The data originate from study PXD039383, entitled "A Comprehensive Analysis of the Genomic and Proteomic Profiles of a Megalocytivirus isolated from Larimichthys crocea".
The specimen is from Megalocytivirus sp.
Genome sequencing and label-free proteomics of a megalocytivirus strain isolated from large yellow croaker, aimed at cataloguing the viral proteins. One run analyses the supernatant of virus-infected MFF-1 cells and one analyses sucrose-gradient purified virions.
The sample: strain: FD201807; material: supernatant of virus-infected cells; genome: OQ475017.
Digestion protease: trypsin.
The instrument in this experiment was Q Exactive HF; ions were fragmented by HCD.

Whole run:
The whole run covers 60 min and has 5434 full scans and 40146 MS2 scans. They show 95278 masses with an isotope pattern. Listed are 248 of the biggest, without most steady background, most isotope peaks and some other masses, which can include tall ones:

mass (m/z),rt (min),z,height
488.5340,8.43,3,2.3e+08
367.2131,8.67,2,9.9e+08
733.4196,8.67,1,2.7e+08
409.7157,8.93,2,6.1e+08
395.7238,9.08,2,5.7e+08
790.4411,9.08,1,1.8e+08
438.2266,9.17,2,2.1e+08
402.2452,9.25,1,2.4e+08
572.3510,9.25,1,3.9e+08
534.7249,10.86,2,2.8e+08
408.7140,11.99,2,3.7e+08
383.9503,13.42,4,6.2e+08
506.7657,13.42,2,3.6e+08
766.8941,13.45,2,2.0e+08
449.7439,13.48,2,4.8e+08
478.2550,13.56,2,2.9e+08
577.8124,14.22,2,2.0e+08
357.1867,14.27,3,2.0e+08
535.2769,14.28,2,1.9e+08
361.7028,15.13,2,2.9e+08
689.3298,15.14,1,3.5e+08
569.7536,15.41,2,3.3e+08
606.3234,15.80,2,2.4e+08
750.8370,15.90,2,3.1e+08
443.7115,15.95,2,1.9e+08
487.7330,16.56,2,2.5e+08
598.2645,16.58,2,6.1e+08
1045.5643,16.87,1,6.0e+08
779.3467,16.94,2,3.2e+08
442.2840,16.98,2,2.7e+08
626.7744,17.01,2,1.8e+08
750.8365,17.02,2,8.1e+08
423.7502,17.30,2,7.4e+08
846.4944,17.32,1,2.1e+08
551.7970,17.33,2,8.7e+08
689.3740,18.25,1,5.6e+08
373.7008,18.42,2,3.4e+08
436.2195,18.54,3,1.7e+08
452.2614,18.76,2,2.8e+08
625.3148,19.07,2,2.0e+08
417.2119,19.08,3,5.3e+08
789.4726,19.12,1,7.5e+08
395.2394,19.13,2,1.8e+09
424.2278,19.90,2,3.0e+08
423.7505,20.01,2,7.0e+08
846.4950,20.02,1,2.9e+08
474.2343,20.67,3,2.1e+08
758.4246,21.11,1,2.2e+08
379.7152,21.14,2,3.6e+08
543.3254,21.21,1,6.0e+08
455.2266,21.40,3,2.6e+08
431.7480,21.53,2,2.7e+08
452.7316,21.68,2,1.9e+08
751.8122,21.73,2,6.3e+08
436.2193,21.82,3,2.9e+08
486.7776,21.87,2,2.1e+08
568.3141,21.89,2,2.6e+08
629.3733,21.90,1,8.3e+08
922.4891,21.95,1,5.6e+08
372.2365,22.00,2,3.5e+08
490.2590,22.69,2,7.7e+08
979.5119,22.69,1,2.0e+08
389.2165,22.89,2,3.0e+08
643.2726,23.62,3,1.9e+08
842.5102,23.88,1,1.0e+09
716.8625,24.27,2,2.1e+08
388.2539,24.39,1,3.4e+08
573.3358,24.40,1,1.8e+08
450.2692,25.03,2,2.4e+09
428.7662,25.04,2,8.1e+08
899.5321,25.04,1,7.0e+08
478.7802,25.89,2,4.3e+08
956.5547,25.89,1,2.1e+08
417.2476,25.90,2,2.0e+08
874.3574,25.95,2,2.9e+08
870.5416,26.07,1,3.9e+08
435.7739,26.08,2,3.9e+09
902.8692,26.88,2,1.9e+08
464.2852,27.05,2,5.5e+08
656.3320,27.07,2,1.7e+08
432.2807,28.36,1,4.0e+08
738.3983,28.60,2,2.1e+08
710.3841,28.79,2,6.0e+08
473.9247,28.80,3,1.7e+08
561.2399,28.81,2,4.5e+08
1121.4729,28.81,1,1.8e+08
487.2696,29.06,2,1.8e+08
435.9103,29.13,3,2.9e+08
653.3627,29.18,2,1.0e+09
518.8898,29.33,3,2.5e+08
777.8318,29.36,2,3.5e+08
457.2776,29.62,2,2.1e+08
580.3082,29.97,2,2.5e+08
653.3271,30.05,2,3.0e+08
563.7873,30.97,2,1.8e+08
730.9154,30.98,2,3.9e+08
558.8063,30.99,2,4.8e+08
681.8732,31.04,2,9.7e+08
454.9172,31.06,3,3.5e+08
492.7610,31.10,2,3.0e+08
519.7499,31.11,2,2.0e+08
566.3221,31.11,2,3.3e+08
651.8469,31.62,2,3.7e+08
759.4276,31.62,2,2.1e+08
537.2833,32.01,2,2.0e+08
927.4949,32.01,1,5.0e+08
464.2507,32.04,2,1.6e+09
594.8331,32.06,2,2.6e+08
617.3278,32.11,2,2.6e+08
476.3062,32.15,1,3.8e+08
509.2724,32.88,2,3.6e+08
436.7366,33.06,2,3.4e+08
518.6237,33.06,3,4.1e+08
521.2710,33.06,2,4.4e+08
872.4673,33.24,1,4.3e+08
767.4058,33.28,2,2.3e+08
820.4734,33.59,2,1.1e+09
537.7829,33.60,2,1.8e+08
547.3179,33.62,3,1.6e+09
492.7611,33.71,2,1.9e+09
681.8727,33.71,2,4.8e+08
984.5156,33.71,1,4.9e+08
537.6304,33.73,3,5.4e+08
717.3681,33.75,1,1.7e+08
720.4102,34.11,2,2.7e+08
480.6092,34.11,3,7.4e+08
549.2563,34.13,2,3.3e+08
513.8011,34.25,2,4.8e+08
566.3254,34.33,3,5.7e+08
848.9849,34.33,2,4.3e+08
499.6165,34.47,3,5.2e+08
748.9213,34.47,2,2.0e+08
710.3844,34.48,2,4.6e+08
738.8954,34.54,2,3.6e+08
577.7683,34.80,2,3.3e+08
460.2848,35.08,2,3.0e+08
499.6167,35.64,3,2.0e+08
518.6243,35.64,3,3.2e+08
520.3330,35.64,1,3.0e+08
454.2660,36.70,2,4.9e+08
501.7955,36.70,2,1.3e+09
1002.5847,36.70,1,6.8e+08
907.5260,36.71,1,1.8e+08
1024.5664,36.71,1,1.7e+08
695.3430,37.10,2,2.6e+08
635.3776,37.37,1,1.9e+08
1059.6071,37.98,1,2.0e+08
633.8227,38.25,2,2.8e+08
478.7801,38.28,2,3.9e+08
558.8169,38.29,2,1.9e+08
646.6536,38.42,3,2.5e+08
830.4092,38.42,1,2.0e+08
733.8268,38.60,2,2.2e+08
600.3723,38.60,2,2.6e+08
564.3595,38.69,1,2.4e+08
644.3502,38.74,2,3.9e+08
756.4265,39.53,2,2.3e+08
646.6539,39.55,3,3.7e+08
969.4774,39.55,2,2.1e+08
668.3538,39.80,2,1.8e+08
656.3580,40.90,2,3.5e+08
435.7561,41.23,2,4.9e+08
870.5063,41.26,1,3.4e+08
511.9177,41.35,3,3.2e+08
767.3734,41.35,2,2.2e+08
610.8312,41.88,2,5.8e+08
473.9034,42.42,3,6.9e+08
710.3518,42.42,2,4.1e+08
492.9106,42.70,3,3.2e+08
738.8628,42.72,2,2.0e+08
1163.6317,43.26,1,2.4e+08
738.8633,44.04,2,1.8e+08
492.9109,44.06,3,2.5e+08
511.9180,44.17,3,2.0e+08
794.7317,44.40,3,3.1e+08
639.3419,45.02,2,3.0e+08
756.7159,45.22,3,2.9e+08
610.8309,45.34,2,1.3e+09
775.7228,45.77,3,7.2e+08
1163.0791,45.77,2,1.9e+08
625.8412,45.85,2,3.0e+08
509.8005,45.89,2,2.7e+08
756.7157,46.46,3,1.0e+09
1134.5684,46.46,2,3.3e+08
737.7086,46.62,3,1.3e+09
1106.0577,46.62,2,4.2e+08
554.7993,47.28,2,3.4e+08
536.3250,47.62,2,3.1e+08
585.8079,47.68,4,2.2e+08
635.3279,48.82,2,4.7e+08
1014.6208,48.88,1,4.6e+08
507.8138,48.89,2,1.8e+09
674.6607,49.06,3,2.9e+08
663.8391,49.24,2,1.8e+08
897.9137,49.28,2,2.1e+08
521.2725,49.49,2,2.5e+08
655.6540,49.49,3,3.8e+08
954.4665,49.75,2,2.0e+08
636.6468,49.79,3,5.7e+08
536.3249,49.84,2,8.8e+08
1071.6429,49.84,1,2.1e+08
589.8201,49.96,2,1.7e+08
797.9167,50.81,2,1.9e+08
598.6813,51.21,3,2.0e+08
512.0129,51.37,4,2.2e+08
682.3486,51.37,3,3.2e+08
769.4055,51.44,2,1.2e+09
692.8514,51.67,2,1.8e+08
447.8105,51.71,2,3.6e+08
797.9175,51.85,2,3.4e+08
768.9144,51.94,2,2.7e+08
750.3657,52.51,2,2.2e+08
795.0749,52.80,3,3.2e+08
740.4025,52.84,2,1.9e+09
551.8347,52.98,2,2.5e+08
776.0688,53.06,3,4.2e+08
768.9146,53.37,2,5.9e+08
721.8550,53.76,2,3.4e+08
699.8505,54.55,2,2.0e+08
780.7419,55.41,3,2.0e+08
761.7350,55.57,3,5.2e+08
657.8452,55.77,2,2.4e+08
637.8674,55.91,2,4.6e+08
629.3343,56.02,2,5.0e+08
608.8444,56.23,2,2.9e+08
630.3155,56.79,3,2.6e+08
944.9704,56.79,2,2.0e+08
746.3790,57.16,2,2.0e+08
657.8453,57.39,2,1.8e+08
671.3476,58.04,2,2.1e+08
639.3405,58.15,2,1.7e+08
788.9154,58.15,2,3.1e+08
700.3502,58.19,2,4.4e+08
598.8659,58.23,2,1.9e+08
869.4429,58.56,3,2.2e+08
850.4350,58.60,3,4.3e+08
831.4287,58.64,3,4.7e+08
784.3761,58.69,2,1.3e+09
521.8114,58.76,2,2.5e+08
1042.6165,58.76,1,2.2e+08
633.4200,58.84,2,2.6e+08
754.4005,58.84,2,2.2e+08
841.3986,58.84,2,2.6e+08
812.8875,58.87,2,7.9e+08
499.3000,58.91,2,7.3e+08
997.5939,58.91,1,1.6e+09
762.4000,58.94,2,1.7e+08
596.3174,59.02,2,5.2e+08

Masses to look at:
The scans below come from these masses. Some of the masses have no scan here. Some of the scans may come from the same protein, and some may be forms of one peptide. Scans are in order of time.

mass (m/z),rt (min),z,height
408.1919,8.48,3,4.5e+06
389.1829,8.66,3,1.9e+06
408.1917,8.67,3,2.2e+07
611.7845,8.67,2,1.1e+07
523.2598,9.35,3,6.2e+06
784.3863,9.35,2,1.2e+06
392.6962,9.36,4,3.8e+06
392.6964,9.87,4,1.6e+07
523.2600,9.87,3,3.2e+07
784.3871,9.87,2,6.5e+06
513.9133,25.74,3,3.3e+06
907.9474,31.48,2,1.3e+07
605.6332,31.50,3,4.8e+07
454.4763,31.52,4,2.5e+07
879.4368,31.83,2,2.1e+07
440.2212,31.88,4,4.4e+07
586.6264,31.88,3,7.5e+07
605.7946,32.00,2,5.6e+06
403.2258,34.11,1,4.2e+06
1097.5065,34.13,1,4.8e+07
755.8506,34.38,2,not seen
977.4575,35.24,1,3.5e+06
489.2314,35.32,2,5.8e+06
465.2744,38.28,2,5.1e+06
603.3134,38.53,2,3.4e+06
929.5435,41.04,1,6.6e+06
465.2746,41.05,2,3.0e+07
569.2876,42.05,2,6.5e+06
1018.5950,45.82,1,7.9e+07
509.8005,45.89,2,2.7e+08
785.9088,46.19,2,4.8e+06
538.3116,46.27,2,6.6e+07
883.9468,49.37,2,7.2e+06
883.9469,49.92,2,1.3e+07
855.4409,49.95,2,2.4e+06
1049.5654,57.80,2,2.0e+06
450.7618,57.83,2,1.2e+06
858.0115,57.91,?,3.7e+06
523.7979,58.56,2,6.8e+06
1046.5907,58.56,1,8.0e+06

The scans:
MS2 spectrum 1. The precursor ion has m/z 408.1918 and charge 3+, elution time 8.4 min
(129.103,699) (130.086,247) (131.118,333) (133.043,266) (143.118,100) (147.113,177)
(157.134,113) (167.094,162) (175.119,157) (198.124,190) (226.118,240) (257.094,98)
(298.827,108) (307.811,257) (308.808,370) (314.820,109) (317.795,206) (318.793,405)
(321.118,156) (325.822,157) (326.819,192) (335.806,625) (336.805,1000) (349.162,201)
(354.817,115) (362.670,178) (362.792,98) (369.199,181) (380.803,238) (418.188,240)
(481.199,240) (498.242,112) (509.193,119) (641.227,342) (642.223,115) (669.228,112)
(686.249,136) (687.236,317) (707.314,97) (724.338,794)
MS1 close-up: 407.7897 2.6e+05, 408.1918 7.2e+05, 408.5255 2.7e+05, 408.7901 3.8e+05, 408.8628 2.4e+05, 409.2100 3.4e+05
Candidate: IC(+57.02)PQPEEH(+57.02)R - 70%
Peaks accounted for: 175.119 y1 | 369.199 y2 | 498.242 y3 | 724.338 y5 | 362.670 y5++ | 418.188 y6-NH3++ | 707.314 b6-H2O | 133.043 immonium C(cam)

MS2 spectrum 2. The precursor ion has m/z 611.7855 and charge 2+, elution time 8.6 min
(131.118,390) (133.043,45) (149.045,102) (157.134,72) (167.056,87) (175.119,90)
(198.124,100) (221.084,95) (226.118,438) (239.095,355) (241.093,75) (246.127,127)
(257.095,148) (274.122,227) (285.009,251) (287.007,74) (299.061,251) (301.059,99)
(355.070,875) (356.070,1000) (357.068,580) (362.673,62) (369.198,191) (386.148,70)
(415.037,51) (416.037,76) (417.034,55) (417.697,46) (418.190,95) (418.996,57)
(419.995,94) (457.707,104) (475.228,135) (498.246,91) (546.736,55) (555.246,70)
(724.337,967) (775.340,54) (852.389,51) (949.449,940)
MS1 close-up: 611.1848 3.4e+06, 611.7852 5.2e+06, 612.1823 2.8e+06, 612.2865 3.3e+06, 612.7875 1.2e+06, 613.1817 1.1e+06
Candidate: IC(+57.02)PQPEEH(+57.02)R - 75%
Peaks accounted for: 175.119 y1 | 369.198 y2 | 498.246 y3 | 724.337 y5 | 362.673 y5++ | 852.389 y6 | 949.449 y7 | 475.228 y7++ | 555.246 y8++ | 274.122 b2 | 417.697 y6-H2O++ | 418.190 y6-NH3++ | 546.736 y8-NH3++ | 246.127 a2 | 386.148 internal C(+57.02)PQ | 775.340 internal PQPEEH(+57.02) | 133.043 immonium C(cam)

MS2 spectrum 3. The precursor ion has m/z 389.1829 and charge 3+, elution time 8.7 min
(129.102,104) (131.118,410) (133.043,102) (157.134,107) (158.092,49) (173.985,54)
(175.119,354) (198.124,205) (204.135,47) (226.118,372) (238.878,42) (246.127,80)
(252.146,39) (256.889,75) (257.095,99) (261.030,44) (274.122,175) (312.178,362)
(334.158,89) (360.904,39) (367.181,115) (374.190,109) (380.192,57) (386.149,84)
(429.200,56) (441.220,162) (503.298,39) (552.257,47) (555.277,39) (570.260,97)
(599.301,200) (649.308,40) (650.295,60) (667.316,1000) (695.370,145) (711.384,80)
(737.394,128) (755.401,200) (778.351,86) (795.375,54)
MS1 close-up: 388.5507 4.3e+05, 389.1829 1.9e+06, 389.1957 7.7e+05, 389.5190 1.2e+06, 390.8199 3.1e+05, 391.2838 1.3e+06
Candidate: IC(+57.02)PQPEEHR - 90%
Peaks accounted for: 175.119 y1 | 312.178 y2 | 441.220 y3 | 570.260 y4 | 667.316 y5 | 334.158 y5++ | 795.375 y6 | 274.122 b2 | 158.092 y1-NH3 | 552.257 y4-H2O | 649.308 y5-H2O | 650.295 y5-NH3 | 778.351 y6-NH3 | 246.127 a2 | 198.124 internal PQ-CO | 226.118 internal PQ | 386.149 internal C(+57.02)PQ | 133.043 immonium C(cam)

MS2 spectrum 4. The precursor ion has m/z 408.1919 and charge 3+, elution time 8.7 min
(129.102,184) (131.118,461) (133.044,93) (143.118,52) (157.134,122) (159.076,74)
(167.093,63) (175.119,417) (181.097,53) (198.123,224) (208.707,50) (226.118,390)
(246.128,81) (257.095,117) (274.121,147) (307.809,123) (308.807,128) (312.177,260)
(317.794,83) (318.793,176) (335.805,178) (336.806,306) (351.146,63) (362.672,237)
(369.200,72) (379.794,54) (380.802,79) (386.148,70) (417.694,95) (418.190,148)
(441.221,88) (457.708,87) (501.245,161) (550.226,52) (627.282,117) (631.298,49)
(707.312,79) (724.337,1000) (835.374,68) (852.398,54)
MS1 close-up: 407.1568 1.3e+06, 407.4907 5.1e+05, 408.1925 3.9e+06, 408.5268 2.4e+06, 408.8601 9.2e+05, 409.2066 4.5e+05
Against scan 3, this peptide measures about 57.03 Da heavier. Shared peaks include that scan's b2, y1, y2 and y3. Shifted by that mass, divided by the ion's charge: that scan's y4 to 627.282, y5 to 724.337, y5++ to 362.672, y6 to 852.398.
Candidate: IC(+57.02)PQPE(+57.02)EHR - 75%
Peaks accounted for: 175.119 y1 | 312.177 y2 | 441.221 y3 | 627.282 y4 | 724.337 y5 | 362.672 y5++ | 852.398 y6 | 274.121 b2 | 707.312 y5-NH3 | 835.374 y6-NH3 | 417.694 y6-H2O++ | 418.190 y6-NH3++ | 246.128 a2 | 198.123 internal PQ-CO | 226.118 internal PQ | 386.148 internal C(+57.02)PQ | 550.226 internal PE(+57.02)EH | 133.044 immonium C(cam)

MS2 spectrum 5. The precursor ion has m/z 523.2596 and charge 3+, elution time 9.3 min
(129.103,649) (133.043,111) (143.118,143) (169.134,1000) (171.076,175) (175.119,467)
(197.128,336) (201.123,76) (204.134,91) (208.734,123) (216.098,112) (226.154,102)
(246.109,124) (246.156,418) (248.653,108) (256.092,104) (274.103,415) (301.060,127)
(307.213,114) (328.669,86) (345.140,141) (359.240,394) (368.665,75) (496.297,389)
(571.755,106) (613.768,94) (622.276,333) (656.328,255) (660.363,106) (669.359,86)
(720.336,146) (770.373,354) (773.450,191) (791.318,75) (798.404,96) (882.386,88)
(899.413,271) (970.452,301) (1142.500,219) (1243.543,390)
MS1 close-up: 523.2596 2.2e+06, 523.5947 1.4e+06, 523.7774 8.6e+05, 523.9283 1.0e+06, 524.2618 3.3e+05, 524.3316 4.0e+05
Candidate: KPVTD(+57.02)AENC(+57.02)HLAR - 90%
Peaks accounted for: 175.119 y1 | 246.156 y2 | 359.240 y3 | 496.297 y4 | 248.653 y4++ | 656.328 y5 | 328.669 y5++ | 770.373 y6 | 899.413 y7 | 970.452 y8 | 1142.500 y9 | 571.755 y9++ | 1243.543 y10 | 622.276 y10++ | 720.336 y12++ | 226.154 b2 | 669.359 b6 | 798.404 b7 | 882.386 y7-NH3 | 613.768 y10-NH3++ | 307.213 b3-H2O | 169.134 internal PV-CO | 197.128 internal PV | 201.123 internal VT | 246.109 internal TD(+57.02)-CO | 256.092 internal TD(+57.02)-H2O | 274.103 internal TD(+57.02) | 345.140 internal TD(+57.02)A | 133.043 immonium C(cam)

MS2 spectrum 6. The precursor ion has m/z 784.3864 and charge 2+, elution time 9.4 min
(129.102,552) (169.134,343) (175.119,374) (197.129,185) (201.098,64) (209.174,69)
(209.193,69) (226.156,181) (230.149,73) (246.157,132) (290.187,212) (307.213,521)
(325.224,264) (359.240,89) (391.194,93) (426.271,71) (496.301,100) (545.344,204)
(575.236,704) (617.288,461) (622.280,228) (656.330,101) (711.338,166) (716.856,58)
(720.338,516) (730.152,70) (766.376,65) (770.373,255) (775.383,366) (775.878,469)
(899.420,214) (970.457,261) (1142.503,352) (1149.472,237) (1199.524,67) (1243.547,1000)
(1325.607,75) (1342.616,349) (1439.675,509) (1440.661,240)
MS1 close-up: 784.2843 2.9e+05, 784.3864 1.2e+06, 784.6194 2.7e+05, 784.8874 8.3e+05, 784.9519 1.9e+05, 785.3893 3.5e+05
The same neutral mass as scan 5, in a different charge state and at about the same time. The peaks in common include scan 5's y5, y6, y7, y8, y9, y10, y10++ and y12++.
Candidate: KPVTD(+57.02)AENC(+57.02)HLAR - 90%
Peaks accounted for: 175.119 y1 | 246.157 y2 | 359.240 y3 | 496.301 y4 | 656.330 y5 | 770.373 y6 | 899.420 y7 | 970.457 y8 | 1142.503 y9 | 1243.547 y10 | 622.280 y10++ | 1342.616 y11 | 1439.675 y12 | 720.338 y12++ | 226.156 b2 | 325.224 b3 | 426.271 b4 | 1325.607 y11-NH3 | 711.338 y12-H2O++ | 307.213 b3-H2O | 391.194 b7-NH3++ | 775.383 p-H2O++ | 775.878 p-NH3++ | 169.134 internal PV-CO | 197.129 internal PV

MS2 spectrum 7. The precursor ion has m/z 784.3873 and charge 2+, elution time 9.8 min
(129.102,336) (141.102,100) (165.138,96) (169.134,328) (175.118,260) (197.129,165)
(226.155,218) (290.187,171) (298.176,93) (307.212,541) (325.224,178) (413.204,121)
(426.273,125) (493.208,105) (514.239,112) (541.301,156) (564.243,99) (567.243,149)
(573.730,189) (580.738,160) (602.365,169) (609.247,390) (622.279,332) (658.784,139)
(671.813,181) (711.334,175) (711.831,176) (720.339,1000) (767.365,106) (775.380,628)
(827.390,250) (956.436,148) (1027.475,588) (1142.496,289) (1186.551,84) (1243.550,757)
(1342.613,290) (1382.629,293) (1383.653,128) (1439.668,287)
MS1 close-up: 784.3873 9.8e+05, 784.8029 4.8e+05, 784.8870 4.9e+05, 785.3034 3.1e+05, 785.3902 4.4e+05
The same precursor as scan 6 and at about the same time. A modification may sit on another residue here, which would move the fragments between the two sites. Recurring here: that scan's b4, y1, y9, y10, y10++, y11, y12 and y12++.
Candidate: KPVTDAENC(+57.02)H(+57.02)LAR - 70%
Peaks accounted for: 175.118 y1 | 827.390 y6 | 956.436 y7 | 1027.475 y8 | 514.239 y8++ | 1142.496 y9 | 1243.550 y10 | 622.279 y10++ | 1342.613 y11 | 671.813 y11++ | 1439.668 y12 | 720.339 y12++ | 226.155 b2 | 325.224 b3 | 426.273 b4 | 541.301 b5 | 711.334 y12-H2O++ | 711.831 y12-NH3++ | 307.212 b3-H2O | 775.380 p-H2O++ | 169.134 internal PV-CO | 197.129 internal PV | 298.176 internal PVT | 413.204 internal PVTD

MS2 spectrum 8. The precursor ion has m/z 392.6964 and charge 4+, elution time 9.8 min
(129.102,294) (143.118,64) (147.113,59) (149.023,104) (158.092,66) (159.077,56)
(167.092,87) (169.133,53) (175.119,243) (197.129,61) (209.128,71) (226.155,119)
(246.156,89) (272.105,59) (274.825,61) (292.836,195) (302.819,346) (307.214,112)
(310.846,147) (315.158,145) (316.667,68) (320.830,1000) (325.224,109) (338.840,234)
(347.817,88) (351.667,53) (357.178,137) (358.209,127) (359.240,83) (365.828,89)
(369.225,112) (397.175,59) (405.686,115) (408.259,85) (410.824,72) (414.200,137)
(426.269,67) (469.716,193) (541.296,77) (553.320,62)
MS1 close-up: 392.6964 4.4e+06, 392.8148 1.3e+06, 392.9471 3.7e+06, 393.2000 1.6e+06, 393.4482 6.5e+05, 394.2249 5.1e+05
Same neutral mass as scan 5, at another charge and at about the same time. A modification may sit on another residue here, which would move the fragments between the two sites. The peaks in common include that scan's b2, y1, y2 and y3.
Candidate: KPVTDAENC(+57.02)H(+57.02)LAR - 90%
Peaks accounted for: 175.119 y1 | 246.156 y2 | 359.240 y3 | 553.320 y4 | 357.178 y5++ | 414.200 y6++ | 226.155 b2 | 325.224 b3 | 426.269 b4 | 541.296 b5 | 158.092 y1-NH3 | 405.686 y6-NH3++ | 469.716 y7-H2O++ | 209.128 b2-NH3 | 307.214 b3-H2O | 408.259 b4-H2O

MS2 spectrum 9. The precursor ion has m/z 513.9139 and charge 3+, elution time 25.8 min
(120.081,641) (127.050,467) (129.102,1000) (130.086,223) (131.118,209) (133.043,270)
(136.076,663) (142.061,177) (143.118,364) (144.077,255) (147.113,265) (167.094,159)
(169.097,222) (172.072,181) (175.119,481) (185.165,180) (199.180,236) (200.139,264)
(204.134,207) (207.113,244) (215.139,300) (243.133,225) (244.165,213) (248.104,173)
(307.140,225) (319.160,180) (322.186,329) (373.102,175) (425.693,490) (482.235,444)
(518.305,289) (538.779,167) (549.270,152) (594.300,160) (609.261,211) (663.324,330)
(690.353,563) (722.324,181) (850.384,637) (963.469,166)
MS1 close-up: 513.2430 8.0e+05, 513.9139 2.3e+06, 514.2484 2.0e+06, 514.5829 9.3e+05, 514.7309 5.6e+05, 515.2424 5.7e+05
Candidate: (+57.02)-NYELLC(+57.02)GDNTRK - 80%; NYE(+57.02)LLC(+57.02)GDNTRK - 5%
The site of the modification is ambiguous.
Peaks accounted for, assuming the first: 147.113 y1 | 518.305 y4 | 425.693 y7++ | 963.469 y8 | 482.235 y8++ | 538.779 y9++ | 172.072 b1 | 690.353 b5 | 850.384 b6 | 129.102 y1-H2O | 130.086 y1-NH3 | 594.300 y10-H2O++ | 144.077 a1 | 307.140 a2 | 133.043 immonium C(cam) | 136.076 immonium Y

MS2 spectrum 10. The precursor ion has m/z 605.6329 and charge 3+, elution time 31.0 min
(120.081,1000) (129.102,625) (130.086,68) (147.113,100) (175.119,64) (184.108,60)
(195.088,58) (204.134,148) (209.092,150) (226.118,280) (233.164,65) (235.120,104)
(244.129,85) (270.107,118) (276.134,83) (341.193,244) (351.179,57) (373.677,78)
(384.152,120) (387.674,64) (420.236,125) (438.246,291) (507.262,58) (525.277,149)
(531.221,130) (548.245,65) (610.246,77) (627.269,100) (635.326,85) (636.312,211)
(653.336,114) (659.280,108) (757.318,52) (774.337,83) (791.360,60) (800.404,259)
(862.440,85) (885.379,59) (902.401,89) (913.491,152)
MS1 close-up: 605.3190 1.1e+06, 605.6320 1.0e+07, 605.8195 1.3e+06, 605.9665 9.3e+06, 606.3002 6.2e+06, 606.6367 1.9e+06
Candidate: DKPD(+57.02)NFQLFQSPHGK - 65%; (+57.02)-DKPDNFQLFQSPHGK - 5%
The site of the modification is ambiguous.
Peaks accounted for, assuming the first: 147.113 y1 | 204.134 y2 | 341.193 y3 | 438.246 y4 | 525.277 y5 | 653.336 y6 | 800.404 y7 | 913.491 y8 | 244.129 b2 | 627.269 b5 | 774.337 b6 | 387.674 b6++ | 902.401 b7 | 129.102 y1-H2O | 130.086 y1-NH3 | 420.236 y4-H2O | 507.262 y5-H2O | 635.326 y6-H2O | 636.312 y6-NH3 | 226.118 b2-H2O | 610.246 b5-NH3 | 757.318 b6-NH3 | 885.379 b7-NH3 | 195.088 internal HG | 235.120 internal PH | 270.107 internal PD(+57.02) | 276.134 internal FQ | 384.152 internal PD(+57.02)N | 531.221 internal PD(+57.02)NF | 659.280 internal PD(+57.02)NFQ | 120.081 immonium F

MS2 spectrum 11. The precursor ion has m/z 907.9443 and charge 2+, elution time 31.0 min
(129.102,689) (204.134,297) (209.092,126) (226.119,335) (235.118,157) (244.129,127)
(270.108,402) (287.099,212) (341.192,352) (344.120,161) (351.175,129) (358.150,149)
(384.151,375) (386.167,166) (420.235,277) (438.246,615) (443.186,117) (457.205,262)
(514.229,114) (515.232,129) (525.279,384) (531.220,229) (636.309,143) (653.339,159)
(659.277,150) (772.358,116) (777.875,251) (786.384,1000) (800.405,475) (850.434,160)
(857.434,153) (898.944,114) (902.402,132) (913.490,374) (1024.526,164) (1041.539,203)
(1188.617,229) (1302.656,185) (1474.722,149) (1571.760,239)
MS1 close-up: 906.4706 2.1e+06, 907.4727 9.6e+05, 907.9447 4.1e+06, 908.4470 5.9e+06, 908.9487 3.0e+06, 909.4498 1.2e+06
Candidate: DKPD(+57.02)NFQLFQSPHGK - 75%
Peaks accounted for: 204.134 y2 | 341.192 y3 | 438.246 y4 | 525.279 y5 | 653.339 y6 | 800.405 y7 | 913.490 y8 | 1041.539 y9 | 1188.617 y10 | 1302.656 y11 | 1571.760 y13 | 786.384 y13++ | 850.434 y14++ | 244.129 b2 | 902.402 b7 | 129.102 y1-H2O | 420.235 y4-H2O | 636.309 y6-NH3 | 1024.526 y9-NH3 | 777.875 y13-NH3++ | 226.119 b2-H2O | 443.186 b7-NH3++ | 898.944 p-H2O++ | 235.118 internal PH | 270.108 internal PD(+57.02) | 287.099 internal D(+57.02)N | 384.151 internal PD(+57.02)N | 531.220 internal PD(+57.02)NF | 659.277 internal PD(+57.02)NFQ | 772.358 internal PD(+57.02)NFQL

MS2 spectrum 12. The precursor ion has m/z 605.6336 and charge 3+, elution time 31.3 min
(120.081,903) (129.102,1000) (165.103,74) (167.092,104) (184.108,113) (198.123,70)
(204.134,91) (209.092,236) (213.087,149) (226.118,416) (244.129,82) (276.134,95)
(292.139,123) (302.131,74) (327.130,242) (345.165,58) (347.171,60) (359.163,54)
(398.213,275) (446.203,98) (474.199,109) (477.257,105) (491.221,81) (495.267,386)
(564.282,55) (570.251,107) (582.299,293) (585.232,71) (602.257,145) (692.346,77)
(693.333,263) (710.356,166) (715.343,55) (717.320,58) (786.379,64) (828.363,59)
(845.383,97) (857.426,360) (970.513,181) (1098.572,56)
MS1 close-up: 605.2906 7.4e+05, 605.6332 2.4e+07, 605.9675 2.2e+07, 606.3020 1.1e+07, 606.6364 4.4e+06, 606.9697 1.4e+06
Candidate: DKPDNFQLFQSPH(+57.02)GK - 75%
Peaks accounted for: 204.134 y2 | 398.213 y3 | 495.267 y4 | 582.299 y5 | 710.356 y6 | 857.426 y7 | 970.513 y8 | 1098.572 y9 | 786.379 y13++ | 244.129 b2 | 570.251 b5 | 717.320 b6 | 359.163 b6++ | 845.383 b7 | 129.102 y1-H2O | 477.257 y4-H2O | 564.282 y5-H2O | 692.346 y6-H2O | 693.333 y6-NH3 | 347.171 y6-NH3++ | 226.118 b2-H2O | 213.087 internal PD | 276.134 internal FQ | 292.139 internal PH(+57.02) | 327.130 internal PDN | 474.199 internal PDNF | 602.257 internal PDNFQ | 715.343 internal PDNFQL | 120.081 immonium F

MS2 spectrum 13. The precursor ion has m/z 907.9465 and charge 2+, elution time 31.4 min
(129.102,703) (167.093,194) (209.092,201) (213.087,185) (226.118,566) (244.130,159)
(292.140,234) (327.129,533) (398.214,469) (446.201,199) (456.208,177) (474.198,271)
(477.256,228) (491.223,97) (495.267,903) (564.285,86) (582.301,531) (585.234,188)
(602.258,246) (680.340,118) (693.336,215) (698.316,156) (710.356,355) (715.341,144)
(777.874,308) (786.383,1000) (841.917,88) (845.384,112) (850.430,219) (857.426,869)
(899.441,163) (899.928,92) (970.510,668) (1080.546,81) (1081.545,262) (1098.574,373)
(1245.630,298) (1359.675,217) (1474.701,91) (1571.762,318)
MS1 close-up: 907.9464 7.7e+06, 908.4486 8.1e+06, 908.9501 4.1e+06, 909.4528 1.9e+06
Candidate: DKPDNFQLFQSPH(+57.02)GK - 70%
Peaks accounted for: 398.214 y3 | 495.267 y4 | 582.301 y5 | 710.356 y6 | 857.426 y7 | 970.510 y8 | 1098.574 y9 | 1245.630 y10 | 1359.675 y11 | 680.340 y11++ | 1474.701 y12 | 1571.762 y13 | 786.383 y13++ | 850.430 y14++ | 244.130 b2 | 456.208 b4 | 845.384 b7 | 129.102 y1-H2O | 477.256 y4-H2O | 564.285 y5-H2O | 693.336 y6-NH3 | 1080.546 y9-H2O | 1081.545 y9-NH3 | 777.874 y13-NH3++ | 841.917 y14-NH3++ | 226.118 b2-H2O | 899.441 p-NH3++ | 213.087 internal PD | 292.140 internal PH(+57.02) | 327.129 internal PDN | 474.198 internal PDNF | 602.258 internal PDNFQ | 715.341 internal PDNFQL

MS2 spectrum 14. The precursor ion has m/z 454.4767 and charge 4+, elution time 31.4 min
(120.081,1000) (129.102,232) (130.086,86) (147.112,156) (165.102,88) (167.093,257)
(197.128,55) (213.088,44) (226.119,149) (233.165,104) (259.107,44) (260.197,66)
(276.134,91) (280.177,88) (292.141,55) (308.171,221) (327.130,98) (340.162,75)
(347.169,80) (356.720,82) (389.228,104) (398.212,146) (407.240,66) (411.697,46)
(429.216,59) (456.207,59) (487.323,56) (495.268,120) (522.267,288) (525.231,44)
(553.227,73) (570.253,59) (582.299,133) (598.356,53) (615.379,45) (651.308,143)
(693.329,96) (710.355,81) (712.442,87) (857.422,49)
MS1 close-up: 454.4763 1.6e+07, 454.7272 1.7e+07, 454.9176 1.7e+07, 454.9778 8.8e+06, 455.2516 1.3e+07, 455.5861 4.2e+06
Candidate: DKPDNFQLFQSPH(+57.02)GK - 75%
Peaks accounted for: 147.112 y1 | 398.212 y3 | 495.268 y4 | 582.299 y5 | 710.355 y6 | 857.422 y7 | 429.216 y7++ | 456.207 b4 | 570.253 b5 | 129.102 y1-H2O | 130.086 y1-NH3 | 693.329 y6-NH3 | 347.169 y6-NH3++ | 226.119 b2-H2O | 553.227 b5-NH3 | 213.088 internal PD | 276.134 internal FQ | 292.141 internal PH(+57.02) | 327.130 internal PDN | 120.081 immonium F

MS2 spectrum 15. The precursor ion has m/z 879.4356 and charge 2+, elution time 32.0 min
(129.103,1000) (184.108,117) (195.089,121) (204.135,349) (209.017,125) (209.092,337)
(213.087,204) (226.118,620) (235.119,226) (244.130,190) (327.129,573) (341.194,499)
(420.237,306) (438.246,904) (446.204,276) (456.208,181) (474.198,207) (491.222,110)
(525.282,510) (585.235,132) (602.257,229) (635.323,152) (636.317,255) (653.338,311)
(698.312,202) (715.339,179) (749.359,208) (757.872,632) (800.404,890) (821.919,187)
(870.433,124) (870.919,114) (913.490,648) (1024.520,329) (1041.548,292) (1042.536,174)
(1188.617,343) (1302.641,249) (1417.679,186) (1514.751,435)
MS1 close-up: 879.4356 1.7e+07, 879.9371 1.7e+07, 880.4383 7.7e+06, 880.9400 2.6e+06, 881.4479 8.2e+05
Candidate: DKPDNFQLFQSPHGK - 99%
Peaks accounted for: 204.135 y2 | 341.194 y3 | 438.246 y4 | 525.282 y5 | 653.338 y6 | 800.404 y7 | 913.490 y8 | 1041.548 y9 | 1188.617 y10 | 1514.751 y13 | 757.872 y13++ | 821.919 y14++ | 244.130 b2 | 456.208 b4 | 1417.679 b12 | 129.103 y1-H2O | 420.237 y4-H2O | 635.323 y6-H2O | 636.317 y6-NH3 | 1024.520 y9-NH3 | 749.359 y13-NH3++ | 226.118 b2-H2O | 870.433 p-H2O++ | 870.919 p-NH3++ | 195.089 internal HG | 213.087 internal PD | 235.119 internal PH | 327.129 internal PDN | 474.198 internal PDNF | 602.257 internal PDNFQ | 715.339 internal PDNFQL

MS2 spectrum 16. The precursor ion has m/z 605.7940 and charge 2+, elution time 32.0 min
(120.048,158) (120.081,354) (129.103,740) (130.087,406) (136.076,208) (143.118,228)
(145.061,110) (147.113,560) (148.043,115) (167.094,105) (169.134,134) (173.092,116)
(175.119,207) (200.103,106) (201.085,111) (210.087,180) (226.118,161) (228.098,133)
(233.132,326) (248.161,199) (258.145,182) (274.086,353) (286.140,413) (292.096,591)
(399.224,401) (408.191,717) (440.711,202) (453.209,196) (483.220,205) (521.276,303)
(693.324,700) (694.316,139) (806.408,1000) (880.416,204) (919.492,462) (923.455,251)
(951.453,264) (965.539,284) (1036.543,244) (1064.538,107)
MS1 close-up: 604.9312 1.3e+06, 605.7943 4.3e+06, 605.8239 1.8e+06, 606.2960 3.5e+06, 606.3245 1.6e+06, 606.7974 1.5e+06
Candidate: GSM(+15.99)ILD(+57.02)IC(+57.02)TK - 90%
Peaks accounted for: 147.113 y1 | 248.161 y2 | 408.191 y3 | 521.276 y4 | 693.324 y5 | 806.408 y6 | 919.492 y7 | 145.061 b2 | 292.096 b3 | 129.103 y1-H2O | 130.087 y1-NH3 | 228.098 b3-CH4SO | 274.086 b3-H2O | 258.145 internal LD(+57.02)-CO | 286.140 internal LD(+57.02) | 399.224 internal ILD(+57.02)

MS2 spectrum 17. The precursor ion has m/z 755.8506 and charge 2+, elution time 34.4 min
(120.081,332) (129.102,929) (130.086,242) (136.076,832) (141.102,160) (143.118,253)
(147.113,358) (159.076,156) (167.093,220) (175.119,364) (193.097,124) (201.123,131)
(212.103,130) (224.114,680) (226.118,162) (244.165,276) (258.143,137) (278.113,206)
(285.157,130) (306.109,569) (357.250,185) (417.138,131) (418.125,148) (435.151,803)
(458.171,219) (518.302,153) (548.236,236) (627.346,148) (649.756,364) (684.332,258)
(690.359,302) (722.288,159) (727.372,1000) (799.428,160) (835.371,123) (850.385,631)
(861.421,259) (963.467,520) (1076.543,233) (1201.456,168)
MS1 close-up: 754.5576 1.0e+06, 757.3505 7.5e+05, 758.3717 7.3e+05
Candidate: (+27.99)-NYELLC(+57.02)GDNTRK - 80%
Peaks accounted for: 147.113 y1 | 518.302 y4 | 690.359 y6 | 850.385 y7 | 963.467 y8 | 1076.543 y9 | 306.109 b2 | 435.151 b3 | 548.236 b4 | 129.102 y1-H2O | 130.086 y1-NH3 | 417.138 b3-H2O | 418.125 b3-NH3 | 278.113 a2 | 136.076 immonium Y

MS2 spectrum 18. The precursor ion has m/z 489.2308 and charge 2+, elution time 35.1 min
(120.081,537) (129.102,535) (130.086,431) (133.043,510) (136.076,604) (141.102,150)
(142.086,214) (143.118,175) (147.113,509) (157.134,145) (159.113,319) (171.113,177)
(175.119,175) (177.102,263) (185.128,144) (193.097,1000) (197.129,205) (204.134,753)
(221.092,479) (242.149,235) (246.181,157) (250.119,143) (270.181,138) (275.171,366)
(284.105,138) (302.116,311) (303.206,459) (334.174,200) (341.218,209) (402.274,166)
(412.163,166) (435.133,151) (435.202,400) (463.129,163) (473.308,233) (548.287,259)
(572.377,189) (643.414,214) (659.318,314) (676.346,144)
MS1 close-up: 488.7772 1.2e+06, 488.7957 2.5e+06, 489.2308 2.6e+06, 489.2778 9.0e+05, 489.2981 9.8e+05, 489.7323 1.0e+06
Candidate: (+27.99)-LC(+57.02)QLC(+57.02)AGK - 90%
Peaks accounted for: 147.113 y1 | 204.134 y2 | 275.171 y3 | 435.202 y4 | 548.287 y5 | 676.346 y6 | 142.086 b1 | 302.116 b2 | 129.102 y1-H2O | 130.086 y1-NH3 | 659.318 y6-NH3 | 284.105 b2-H2O | 412.163 b3-H2O | 133.043 immonium C(cam)

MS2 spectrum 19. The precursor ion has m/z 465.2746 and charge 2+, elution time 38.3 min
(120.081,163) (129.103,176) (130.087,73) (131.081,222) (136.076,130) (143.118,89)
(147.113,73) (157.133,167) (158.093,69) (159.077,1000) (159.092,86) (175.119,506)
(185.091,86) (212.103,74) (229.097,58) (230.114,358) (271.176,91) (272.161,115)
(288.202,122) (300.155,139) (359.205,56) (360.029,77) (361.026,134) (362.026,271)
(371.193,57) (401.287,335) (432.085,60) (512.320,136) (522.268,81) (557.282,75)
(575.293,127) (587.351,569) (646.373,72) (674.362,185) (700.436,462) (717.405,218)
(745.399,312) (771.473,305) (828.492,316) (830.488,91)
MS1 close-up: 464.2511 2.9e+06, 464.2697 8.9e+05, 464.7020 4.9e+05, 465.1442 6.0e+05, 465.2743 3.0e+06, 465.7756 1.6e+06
Candidate: TGALE(+57.02)LLR - 90%
Peaks accounted for: 175.119 y1 | 288.202 y2 | 401.287 y3 | 587.351 y4 | 700.436 y5 | 771.473 y6 | 828.492 y7 | 159.077 b2 | 230.114 b3 | 158.093 y1-NH3 | 271.176 y2-NH3 | 212.103 b3-H2O | 131.081 a2 | 272.161 internal LE(+57.02)-CO | 300.155 internal LE(+57.02) | 371.193 internal ALE(+57.02)

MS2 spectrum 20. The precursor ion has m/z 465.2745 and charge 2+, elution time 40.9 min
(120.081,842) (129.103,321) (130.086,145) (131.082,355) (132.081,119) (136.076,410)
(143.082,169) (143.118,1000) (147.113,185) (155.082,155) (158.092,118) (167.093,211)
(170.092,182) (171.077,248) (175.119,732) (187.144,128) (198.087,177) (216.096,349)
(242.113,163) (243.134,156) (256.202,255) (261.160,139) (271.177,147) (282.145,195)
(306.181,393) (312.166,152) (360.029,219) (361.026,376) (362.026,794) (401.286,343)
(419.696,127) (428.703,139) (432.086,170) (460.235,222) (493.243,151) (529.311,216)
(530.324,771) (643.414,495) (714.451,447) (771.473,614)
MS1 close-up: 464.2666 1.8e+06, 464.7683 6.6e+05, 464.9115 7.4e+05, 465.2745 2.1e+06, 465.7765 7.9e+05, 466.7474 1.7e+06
Candidate: (+57.02)-TGALELLR - 85%
Peaks accounted for: 175.119 y1 | 401.286 y3 | 530.324 y4 | 643.414 y5 | 714.451 y6 | 771.473 y7 | 216.096 b2 | 158.092 y1-NH3 | 271.177 y2-NH3 | 198.087 b2-H2O | 131.082 a1

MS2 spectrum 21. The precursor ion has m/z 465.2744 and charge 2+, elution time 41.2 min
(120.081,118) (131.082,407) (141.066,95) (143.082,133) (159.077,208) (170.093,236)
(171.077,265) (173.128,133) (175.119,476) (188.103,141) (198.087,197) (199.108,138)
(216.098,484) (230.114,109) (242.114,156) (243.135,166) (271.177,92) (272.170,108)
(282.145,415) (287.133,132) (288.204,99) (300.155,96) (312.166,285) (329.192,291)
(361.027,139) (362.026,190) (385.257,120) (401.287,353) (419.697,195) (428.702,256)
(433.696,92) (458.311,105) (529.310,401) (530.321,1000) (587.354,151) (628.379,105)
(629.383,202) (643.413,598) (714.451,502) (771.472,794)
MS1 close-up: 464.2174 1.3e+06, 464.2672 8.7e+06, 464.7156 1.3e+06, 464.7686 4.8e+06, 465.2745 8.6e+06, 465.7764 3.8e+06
Same precursor as scan 20 and at about the same time. Recurring here: that scan's b2, y1, y3, y5, y6 and y7.
Candidate: (+57.02)-TGALELLR - 90%
Peaks accounted for: 175.119 y1 | 288.204 y2 | 401.287 y3 | 643.413 y5 | 714.451 y6 | 771.472 y7 | 159.077 b1 | 216.098 b2 | 287.133 b3 | 271.177 y2-NH3 | 198.087 b2-H2O | 131.082 a1 | 188.103 a2 | 243.135 internal LE

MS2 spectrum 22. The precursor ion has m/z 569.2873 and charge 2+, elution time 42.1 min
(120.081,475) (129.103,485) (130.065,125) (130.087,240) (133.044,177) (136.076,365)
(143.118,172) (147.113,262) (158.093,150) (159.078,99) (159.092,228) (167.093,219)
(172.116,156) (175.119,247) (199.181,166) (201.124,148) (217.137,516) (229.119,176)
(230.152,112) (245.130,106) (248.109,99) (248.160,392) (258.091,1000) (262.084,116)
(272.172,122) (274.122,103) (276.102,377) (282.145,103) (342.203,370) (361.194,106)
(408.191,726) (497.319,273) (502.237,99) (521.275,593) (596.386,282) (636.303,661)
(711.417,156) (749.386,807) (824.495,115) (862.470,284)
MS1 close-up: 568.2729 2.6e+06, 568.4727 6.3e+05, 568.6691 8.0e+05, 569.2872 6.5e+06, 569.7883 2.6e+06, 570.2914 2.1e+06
Relative to scan 16, this peptide measures about 73.01 Da lighter. The peaks in common include that scan's y1, y2, y3 and y4.
Candidate: GSMILDIC(+57.02)TK - 99%
Peaks accounted for: 147.113 y1 | 248.160 y2 | 408.191 y3 | 521.275 y4 | 636.303 y5 | 749.386 y6 | 862.470 y7 | 276.102 b3 | 129.103 y1-H2O | 130.087 y1-NH3 | 230.152 y2-H2O | 258.091 b3-H2O | 248.109 a3 | 201.124 internal LD-CO | 217.137 internal MI-CO | 229.119 internal LD | 245.130 internal MI | 262.084 internal C(+57.02)T | 274.122 internal IC(+57.02) | 342.203 internal ILD | 502.237 internal LDIC(+57.02) | 133.044 immonium C(cam)

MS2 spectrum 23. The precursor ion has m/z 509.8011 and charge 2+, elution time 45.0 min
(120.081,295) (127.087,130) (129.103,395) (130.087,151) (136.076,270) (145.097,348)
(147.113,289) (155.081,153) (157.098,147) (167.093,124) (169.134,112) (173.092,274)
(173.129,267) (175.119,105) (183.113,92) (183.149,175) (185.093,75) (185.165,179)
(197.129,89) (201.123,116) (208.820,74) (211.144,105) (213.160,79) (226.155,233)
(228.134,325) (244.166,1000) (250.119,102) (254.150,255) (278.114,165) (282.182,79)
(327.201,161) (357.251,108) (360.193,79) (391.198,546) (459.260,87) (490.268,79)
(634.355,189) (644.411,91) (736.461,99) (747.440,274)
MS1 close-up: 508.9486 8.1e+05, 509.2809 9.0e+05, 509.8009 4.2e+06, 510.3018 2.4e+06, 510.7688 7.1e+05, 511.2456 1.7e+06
Candidate: ATVLNYLPK - 99%
Peaks accounted for: 147.113 y1 | 244.166 y2 | 357.251 y3 | 634.355 y5 | 747.440 y6 | 173.092 b2 | 129.103 y1-H2O | 130.087 y1-NH3 | 226.155 y2-H2O | 155.081 b2-H2O | 254.150 b3-H2O | 145.097 a2 | 173.129 internal TV-CO | 183.113 internal TV-H2O | 183.149 internal LP-CO | 185.165 internal VL-CO | 201.123 internal TV | 211.144 internal LP | 213.160 internal VL | 228.134 internal LN | 250.119 internal NY-CO | 278.114 internal NY | 327.201 internal VLN | 391.198 internal LNY | 490.268 internal VLNY | 136.076 immonium Y

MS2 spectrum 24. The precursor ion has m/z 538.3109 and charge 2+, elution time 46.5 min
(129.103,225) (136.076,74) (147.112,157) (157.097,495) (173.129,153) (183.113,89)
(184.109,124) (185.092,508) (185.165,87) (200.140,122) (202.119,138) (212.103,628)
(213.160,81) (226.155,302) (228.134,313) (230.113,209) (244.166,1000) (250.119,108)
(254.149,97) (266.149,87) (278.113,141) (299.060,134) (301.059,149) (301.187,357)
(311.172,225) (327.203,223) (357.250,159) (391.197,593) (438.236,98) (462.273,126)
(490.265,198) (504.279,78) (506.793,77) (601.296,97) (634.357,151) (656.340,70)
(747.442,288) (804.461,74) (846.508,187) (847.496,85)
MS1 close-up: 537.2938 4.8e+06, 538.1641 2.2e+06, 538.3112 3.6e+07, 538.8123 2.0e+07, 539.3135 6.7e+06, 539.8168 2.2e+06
Against scan 23, the neutral mass is about 57.02 Da heavier. Recurring here: that scan's y1, y2, y3, y5 and y6. Shifted by that mass: scan 23's b2 to 230.113.
Candidate: (+57.02)-ATVLNYLPK - 70%
Peaks accounted for: 147.112 y1 | 244.166 y2 | 357.250 y3 | 634.357 y5 | 747.442 y6 | 846.508 y7 | 230.113 b2 | 129.103 y1-H2O | 226.155 y2-H2O | 212.103 b2-H2O | 311.172 b3-H2O | 202.119 a2 | 301.187 a3 | 185.165 internal VL-CO | 200.140 internal LN-CO | 213.160 internal VL | 228.134 internal LN | 250.119 internal NY-CO | 278.113 internal NY | 327.203 internal VLN | 391.197 internal LNY | 490.265 internal VLNY | 504.279 internal LNYL | 136.076 immonium Y

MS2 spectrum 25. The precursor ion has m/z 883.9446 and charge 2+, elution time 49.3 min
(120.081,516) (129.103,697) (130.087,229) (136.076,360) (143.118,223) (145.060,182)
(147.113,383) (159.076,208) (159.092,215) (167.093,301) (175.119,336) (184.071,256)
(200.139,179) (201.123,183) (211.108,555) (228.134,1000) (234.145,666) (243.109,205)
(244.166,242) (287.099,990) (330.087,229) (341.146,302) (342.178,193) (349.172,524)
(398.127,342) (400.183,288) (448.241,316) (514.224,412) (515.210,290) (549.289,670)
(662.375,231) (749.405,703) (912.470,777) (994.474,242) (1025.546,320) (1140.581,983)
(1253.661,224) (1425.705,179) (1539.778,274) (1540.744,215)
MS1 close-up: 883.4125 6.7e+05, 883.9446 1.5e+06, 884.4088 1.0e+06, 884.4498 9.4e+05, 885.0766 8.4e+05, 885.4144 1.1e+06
Candidate: VQND(+57.02)IDIYSLTVDSK - 90%
Peaks accounted for: 147.113 y1 | 234.145 y2 | 349.172 y3 | 448.241 y4 | 549.289 y5 | 662.375 y6 | 749.405 y7 | 912.470 y8 | 1025.546 y9 | 1140.581 y10 | 1253.661 y11 | 1425.705 y12 | 228.134 b2 | 342.178 b3 | 514.224 b4 | 129.103 y1-H2O | 130.087 y1-NH3 | 211.108 b2-NH3 | 200.139 a2 | 201.123 internal SL | 243.109 internal QN | 287.099 internal ND(+57.02) | 400.183 internal ND(+57.02)I | 515.210 internal ND(+57.02)ID | 136.076 immonium Y

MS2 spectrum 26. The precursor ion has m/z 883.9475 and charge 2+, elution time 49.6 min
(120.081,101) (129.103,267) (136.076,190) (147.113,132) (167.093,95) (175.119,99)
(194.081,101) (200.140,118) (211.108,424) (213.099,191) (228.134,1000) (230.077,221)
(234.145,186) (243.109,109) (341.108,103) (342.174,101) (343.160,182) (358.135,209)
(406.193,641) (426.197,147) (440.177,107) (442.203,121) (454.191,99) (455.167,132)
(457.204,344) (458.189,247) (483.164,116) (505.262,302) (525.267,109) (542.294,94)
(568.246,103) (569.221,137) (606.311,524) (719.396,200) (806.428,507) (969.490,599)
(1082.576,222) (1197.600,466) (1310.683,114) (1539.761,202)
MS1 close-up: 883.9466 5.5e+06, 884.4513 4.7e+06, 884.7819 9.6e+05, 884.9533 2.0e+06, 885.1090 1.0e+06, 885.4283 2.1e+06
The same precursor as scan 25 and at about the same time. A modification may sit on another residue here, which would move the fragments between the two sites. Recurring here: scan 25's b2, b3, y1 and y2.
Candidate: VQNDIDIYSLTVD(+57.02)SK - 90%
Peaks accounted for: 147.113 y1 | 234.145 y2 | 406.193 y3 | 505.262 y4 | 606.311 y5 | 719.396 y6 | 806.428 y7 | 969.490 y8 | 1082.576 y9 | 1197.600 y10 | 1310.683 y11 | 1539.761 y13 | 228.134 b2 | 342.174 b3 | 457.204 b4 | 129.103 y1-H2O | 211.108 b2-NH3 | 440.177 b4-NH3 | 200.140 a2 | 230.077 internal ND | 243.109 internal QN | 343.160 internal NDI | 358.135 internal QND | 458.189 internal NDID | 136.076 immonium Y

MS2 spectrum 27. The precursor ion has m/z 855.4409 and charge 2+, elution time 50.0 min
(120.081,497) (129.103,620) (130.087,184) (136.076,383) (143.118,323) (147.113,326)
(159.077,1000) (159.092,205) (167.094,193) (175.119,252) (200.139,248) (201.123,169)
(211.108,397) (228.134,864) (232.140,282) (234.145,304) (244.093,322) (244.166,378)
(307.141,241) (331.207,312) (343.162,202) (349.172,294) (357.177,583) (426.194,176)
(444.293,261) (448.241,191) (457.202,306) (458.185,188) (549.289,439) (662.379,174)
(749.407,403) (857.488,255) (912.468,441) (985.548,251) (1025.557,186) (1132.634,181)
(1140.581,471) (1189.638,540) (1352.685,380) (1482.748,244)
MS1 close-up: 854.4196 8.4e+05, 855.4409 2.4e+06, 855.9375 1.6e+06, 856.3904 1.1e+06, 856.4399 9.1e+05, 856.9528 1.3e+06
Against scan 25, the neutral mass is about 57.01 Da lighter. Recurring here: scan 25's y3, y4, y5, y6, y7, y8, y9 and y10.
Candidate: VQNDIDIYSLTVDSK - 90%
Peaks accounted for: 147.113 y1 | 234.145 y2 | 349.172 y3 | 448.241 y4 | 549.289 y5 | 662.379 y6 | 749.407 y7 | 912.468 y8 | 1025.557 y9 | 1140.581 y10 | 1482.748 y13 | 228.134 b2 | 457.202 b4 | 129.103 y1-H2O | 130.087 y1-NH3 | 211.108 b2-NH3 | 200.139 a2 | 201.123 internal SL | 343.162 internal NDI | 458.185 internal NDID | 136.076 immonium Y

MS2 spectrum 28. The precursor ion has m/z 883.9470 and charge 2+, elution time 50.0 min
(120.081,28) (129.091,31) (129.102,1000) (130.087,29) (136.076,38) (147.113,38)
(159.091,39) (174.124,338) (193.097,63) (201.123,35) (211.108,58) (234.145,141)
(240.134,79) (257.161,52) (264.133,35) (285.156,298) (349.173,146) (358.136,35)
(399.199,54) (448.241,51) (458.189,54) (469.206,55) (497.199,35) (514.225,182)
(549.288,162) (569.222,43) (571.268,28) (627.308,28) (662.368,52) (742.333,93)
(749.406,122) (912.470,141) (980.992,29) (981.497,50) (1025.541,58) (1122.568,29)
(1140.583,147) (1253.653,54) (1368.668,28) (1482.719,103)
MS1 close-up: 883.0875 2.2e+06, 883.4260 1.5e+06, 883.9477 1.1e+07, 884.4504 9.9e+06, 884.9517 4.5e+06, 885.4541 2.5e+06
Same precursor as scan 25. A modification may sit on another residue here, which would move the fragments between the two sites. Recurring here: that scan's y4, y5, y6, y7, y8, y9, y10 and y11.
Candidate: (+57.02)-VQNDIDIYSLTVDSK - 65%
Peaks accounted for: 147.113 y1 | 234.145 y2 | 349.173 y3 | 448.241 y4 | 549.288 y5 | 662.368 y6 | 749.406 y7 | 912.470 y8 | 1025.541 y9 | 1140.583 y10 | 1253.653 y11 | 1368.668 y12 | 1482.719 y13 | 285.156 b2 | 399.199 b3 | 514.225 b4 | 627.308 b5 | 742.333 b6 | 130.087 y1-NH3 | 1122.568 y10-H2O | 497.199 b4-NH3 | 129.102 a1 | 257.161 a2 | 201.123 internal SL | 358.136 internal QND | 458.189 internal NDID | 136.076 immonium Y

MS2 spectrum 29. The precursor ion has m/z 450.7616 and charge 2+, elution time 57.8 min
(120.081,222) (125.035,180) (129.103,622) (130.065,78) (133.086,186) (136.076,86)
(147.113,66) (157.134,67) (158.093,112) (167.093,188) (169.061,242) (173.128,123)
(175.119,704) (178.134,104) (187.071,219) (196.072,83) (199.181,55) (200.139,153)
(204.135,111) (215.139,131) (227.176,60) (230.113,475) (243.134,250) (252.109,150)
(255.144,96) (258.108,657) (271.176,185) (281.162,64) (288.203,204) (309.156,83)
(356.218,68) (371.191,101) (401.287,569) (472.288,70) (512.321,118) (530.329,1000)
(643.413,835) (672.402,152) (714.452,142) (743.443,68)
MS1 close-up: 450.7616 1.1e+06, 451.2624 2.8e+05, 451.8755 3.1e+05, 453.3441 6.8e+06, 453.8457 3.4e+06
Compared with scan 21, this peptide measures about 29.03 Da lighter. Shared peaks include scan 21's y1, y2, y3, y5 and y6. Shifted by that mass: scan 21's b2 to 187.071, b3 to 258.108.
Candidate: (+27.99)-TGALELLR - 90%
Peaks accounted for: 175.119 y1 | 288.203 y2 | 401.287 y3 | 530.329 y4 | 643.413 y5 | 714.452 y6 | 187.071 b2 | 258.108 b3 | 371.191 b4 | 158.093 y1-NH3 | 271.176 y2-NH3 | 512.321 y4-H2O | 169.061 b2-H2O | 230.113 a3 | 199.181 internal LL-CO | 215.139 internal LE-CO | 227.176 internal LL | 243.134 internal LE | 356.218 internal LEL

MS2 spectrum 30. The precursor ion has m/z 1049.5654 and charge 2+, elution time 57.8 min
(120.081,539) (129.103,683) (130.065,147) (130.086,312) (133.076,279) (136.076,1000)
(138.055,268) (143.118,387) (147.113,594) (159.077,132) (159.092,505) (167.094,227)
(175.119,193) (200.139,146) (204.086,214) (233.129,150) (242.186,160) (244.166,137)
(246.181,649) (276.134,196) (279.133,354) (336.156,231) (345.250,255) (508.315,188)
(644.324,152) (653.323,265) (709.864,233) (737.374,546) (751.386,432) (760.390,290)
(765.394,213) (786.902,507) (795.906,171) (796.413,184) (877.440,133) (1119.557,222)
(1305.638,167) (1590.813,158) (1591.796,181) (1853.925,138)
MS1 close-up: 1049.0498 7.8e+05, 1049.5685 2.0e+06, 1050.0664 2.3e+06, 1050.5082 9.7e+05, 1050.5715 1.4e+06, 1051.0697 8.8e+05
Candidate: AAFQYRPPSTWLTAYVVK - 99%
Peaks accounted for: 147.113 y1 | 246.181 y2 | 345.250 y3 | 508.315 y4 | 737.374 b6 | 1119.557 b10 | 1305.638 b11 | 653.323 b11++ | 709.864 b12++ | 760.390 b13++ | 1590.813 b14 | 795.906 b14++ | 877.440 b15++ | 129.103 y1-H2O | 130.086 y1-NH3 | 644.324 b11-H2O++ | 751.386 b13-H2O++ | 786.902 b14-H2O++ | 276.134 internal FQ | 336.156 internal TAY | 120.081 immonium F | 136.076 immonium Y | 159.092 immonium W | 796.413 b14++ isotope

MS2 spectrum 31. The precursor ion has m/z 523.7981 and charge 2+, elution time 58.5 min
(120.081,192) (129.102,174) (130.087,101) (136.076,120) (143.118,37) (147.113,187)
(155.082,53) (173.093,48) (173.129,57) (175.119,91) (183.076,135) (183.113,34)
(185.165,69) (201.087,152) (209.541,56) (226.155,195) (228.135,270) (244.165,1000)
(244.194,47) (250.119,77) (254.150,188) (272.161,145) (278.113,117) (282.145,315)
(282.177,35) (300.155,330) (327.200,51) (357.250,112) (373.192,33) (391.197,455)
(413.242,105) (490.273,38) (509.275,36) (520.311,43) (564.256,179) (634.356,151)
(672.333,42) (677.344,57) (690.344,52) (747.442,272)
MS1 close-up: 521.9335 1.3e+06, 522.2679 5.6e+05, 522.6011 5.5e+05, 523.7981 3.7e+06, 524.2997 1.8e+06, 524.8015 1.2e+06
Compared with scan 23, this peptide measures about 27.99 Da heavier. The peaks in common include that scan's y1, y2, y3, y5 and y6. Moved by the same mass: scan 23's b2 to 201.087.
Candidate: (+27.99)-ATVLNYLPK - 85%
Peaks accounted for: 147.113 y1 | 244.165 y2 | 357.250 y3 | 520.311 y4 | 634.356 y5 | 747.442 y6 | 201.087 b2 | 300.155 b3 | 413.242 b4 | 690.344 b6 | 129.102 y1-H2O | 130.087 y1-NH3 | 226.155 y2-H2O | 183.076 b2-H2O | 282.145 b3-H2O | 509.275 b5-H2O | 672.333 b6-H2O | 173.093 a2 | 272.161 a3 | 228.135 internal LN | 250.119 internal NY-CO | 278.113 internal NY | 327.200 internal VLN | 391.197 internal LNY | 136.076 immonium Y

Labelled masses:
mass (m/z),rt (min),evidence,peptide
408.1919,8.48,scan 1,IC(+57.02)PQPEEH(+57.02)R (uncertain)
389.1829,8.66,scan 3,IC(+57.02)PQPEEHR
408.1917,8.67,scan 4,IC(+57.02)PQPE(+57.02)EHR (uncertain)
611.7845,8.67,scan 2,IC(+57.02)PQPEEH(+57.02)R (uncertain)
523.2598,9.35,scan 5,KPVTD(+57.02)AENC(+57.02)HLAR
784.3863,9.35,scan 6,KPVTD(+57.02)AENC(+57.02)HLAR
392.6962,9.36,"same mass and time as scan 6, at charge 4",KPVTD(+57.02)AENC(+57.02)HLAR
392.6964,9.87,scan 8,KPVTDAENC(+57.02)H(+57.02)LAR
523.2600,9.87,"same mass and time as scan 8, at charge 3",KPVTDAENC(+57.02)H(+57.02)LAR
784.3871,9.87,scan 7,KPVTDAENC(+57.02)H(+57.02)LAR (uncertain)
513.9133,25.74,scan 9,(+57.02)-NYELLC(+57.02)GDNTRK (site uncertain)
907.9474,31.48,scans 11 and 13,DKPD(+57.02)NFQLFQSPHGK (uncertain)
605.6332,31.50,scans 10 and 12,DKPDNFQLFQSPH(+57.02)GK (uncertain)
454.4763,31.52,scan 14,DKPDNFQLFQSPH(+57.02)GK (uncertain)
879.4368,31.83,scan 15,DKPDNFQLFQSPHGK
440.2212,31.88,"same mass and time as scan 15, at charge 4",DKPDNFQLFQSPHGK
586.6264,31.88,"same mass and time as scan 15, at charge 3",DKPDNFQLFQSPHGK
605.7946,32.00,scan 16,GSM(+15.99)ILD(+57.02)IC(+57.02)TK
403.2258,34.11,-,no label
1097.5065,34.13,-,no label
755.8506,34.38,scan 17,(+27.99)-NYELLC(+57.02)GDNTRK (uncertain)
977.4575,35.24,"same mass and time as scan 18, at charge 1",(+27.99)-LC(+57.02)QLC(+57.02)AGK
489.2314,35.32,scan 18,(+27.99)-LC(+57.02)QLC(+57.02)AGK
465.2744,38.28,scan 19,TGALE(+57.02)LLR
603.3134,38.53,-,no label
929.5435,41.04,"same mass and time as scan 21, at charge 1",(+57.02)-TGALELLR
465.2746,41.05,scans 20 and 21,(+57.02)-TGALELLR
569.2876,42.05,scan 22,GSMILDIC(+57.02)TK
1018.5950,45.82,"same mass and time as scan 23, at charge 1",ATVLNYLPK
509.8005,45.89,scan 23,ATVLNYLPK
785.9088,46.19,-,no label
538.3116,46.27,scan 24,(+57.02)-ATVLNYLPK (uncertain)
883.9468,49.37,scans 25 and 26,VQND(+57.02)IDIYSLTVDSK
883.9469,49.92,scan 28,(+57.02)-VQNDIDIYSLTVDSK (uncertain)
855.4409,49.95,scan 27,VQNDIDIYSLTVDSK
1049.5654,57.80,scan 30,AAFQYRPPSTWLTAYVVK
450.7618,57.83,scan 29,(+27.99)-TGALELLR
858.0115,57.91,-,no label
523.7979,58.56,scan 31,(+27.99)-ATVLNYLPK
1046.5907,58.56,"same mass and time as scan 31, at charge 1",(+27.99)-ATVLNYLPK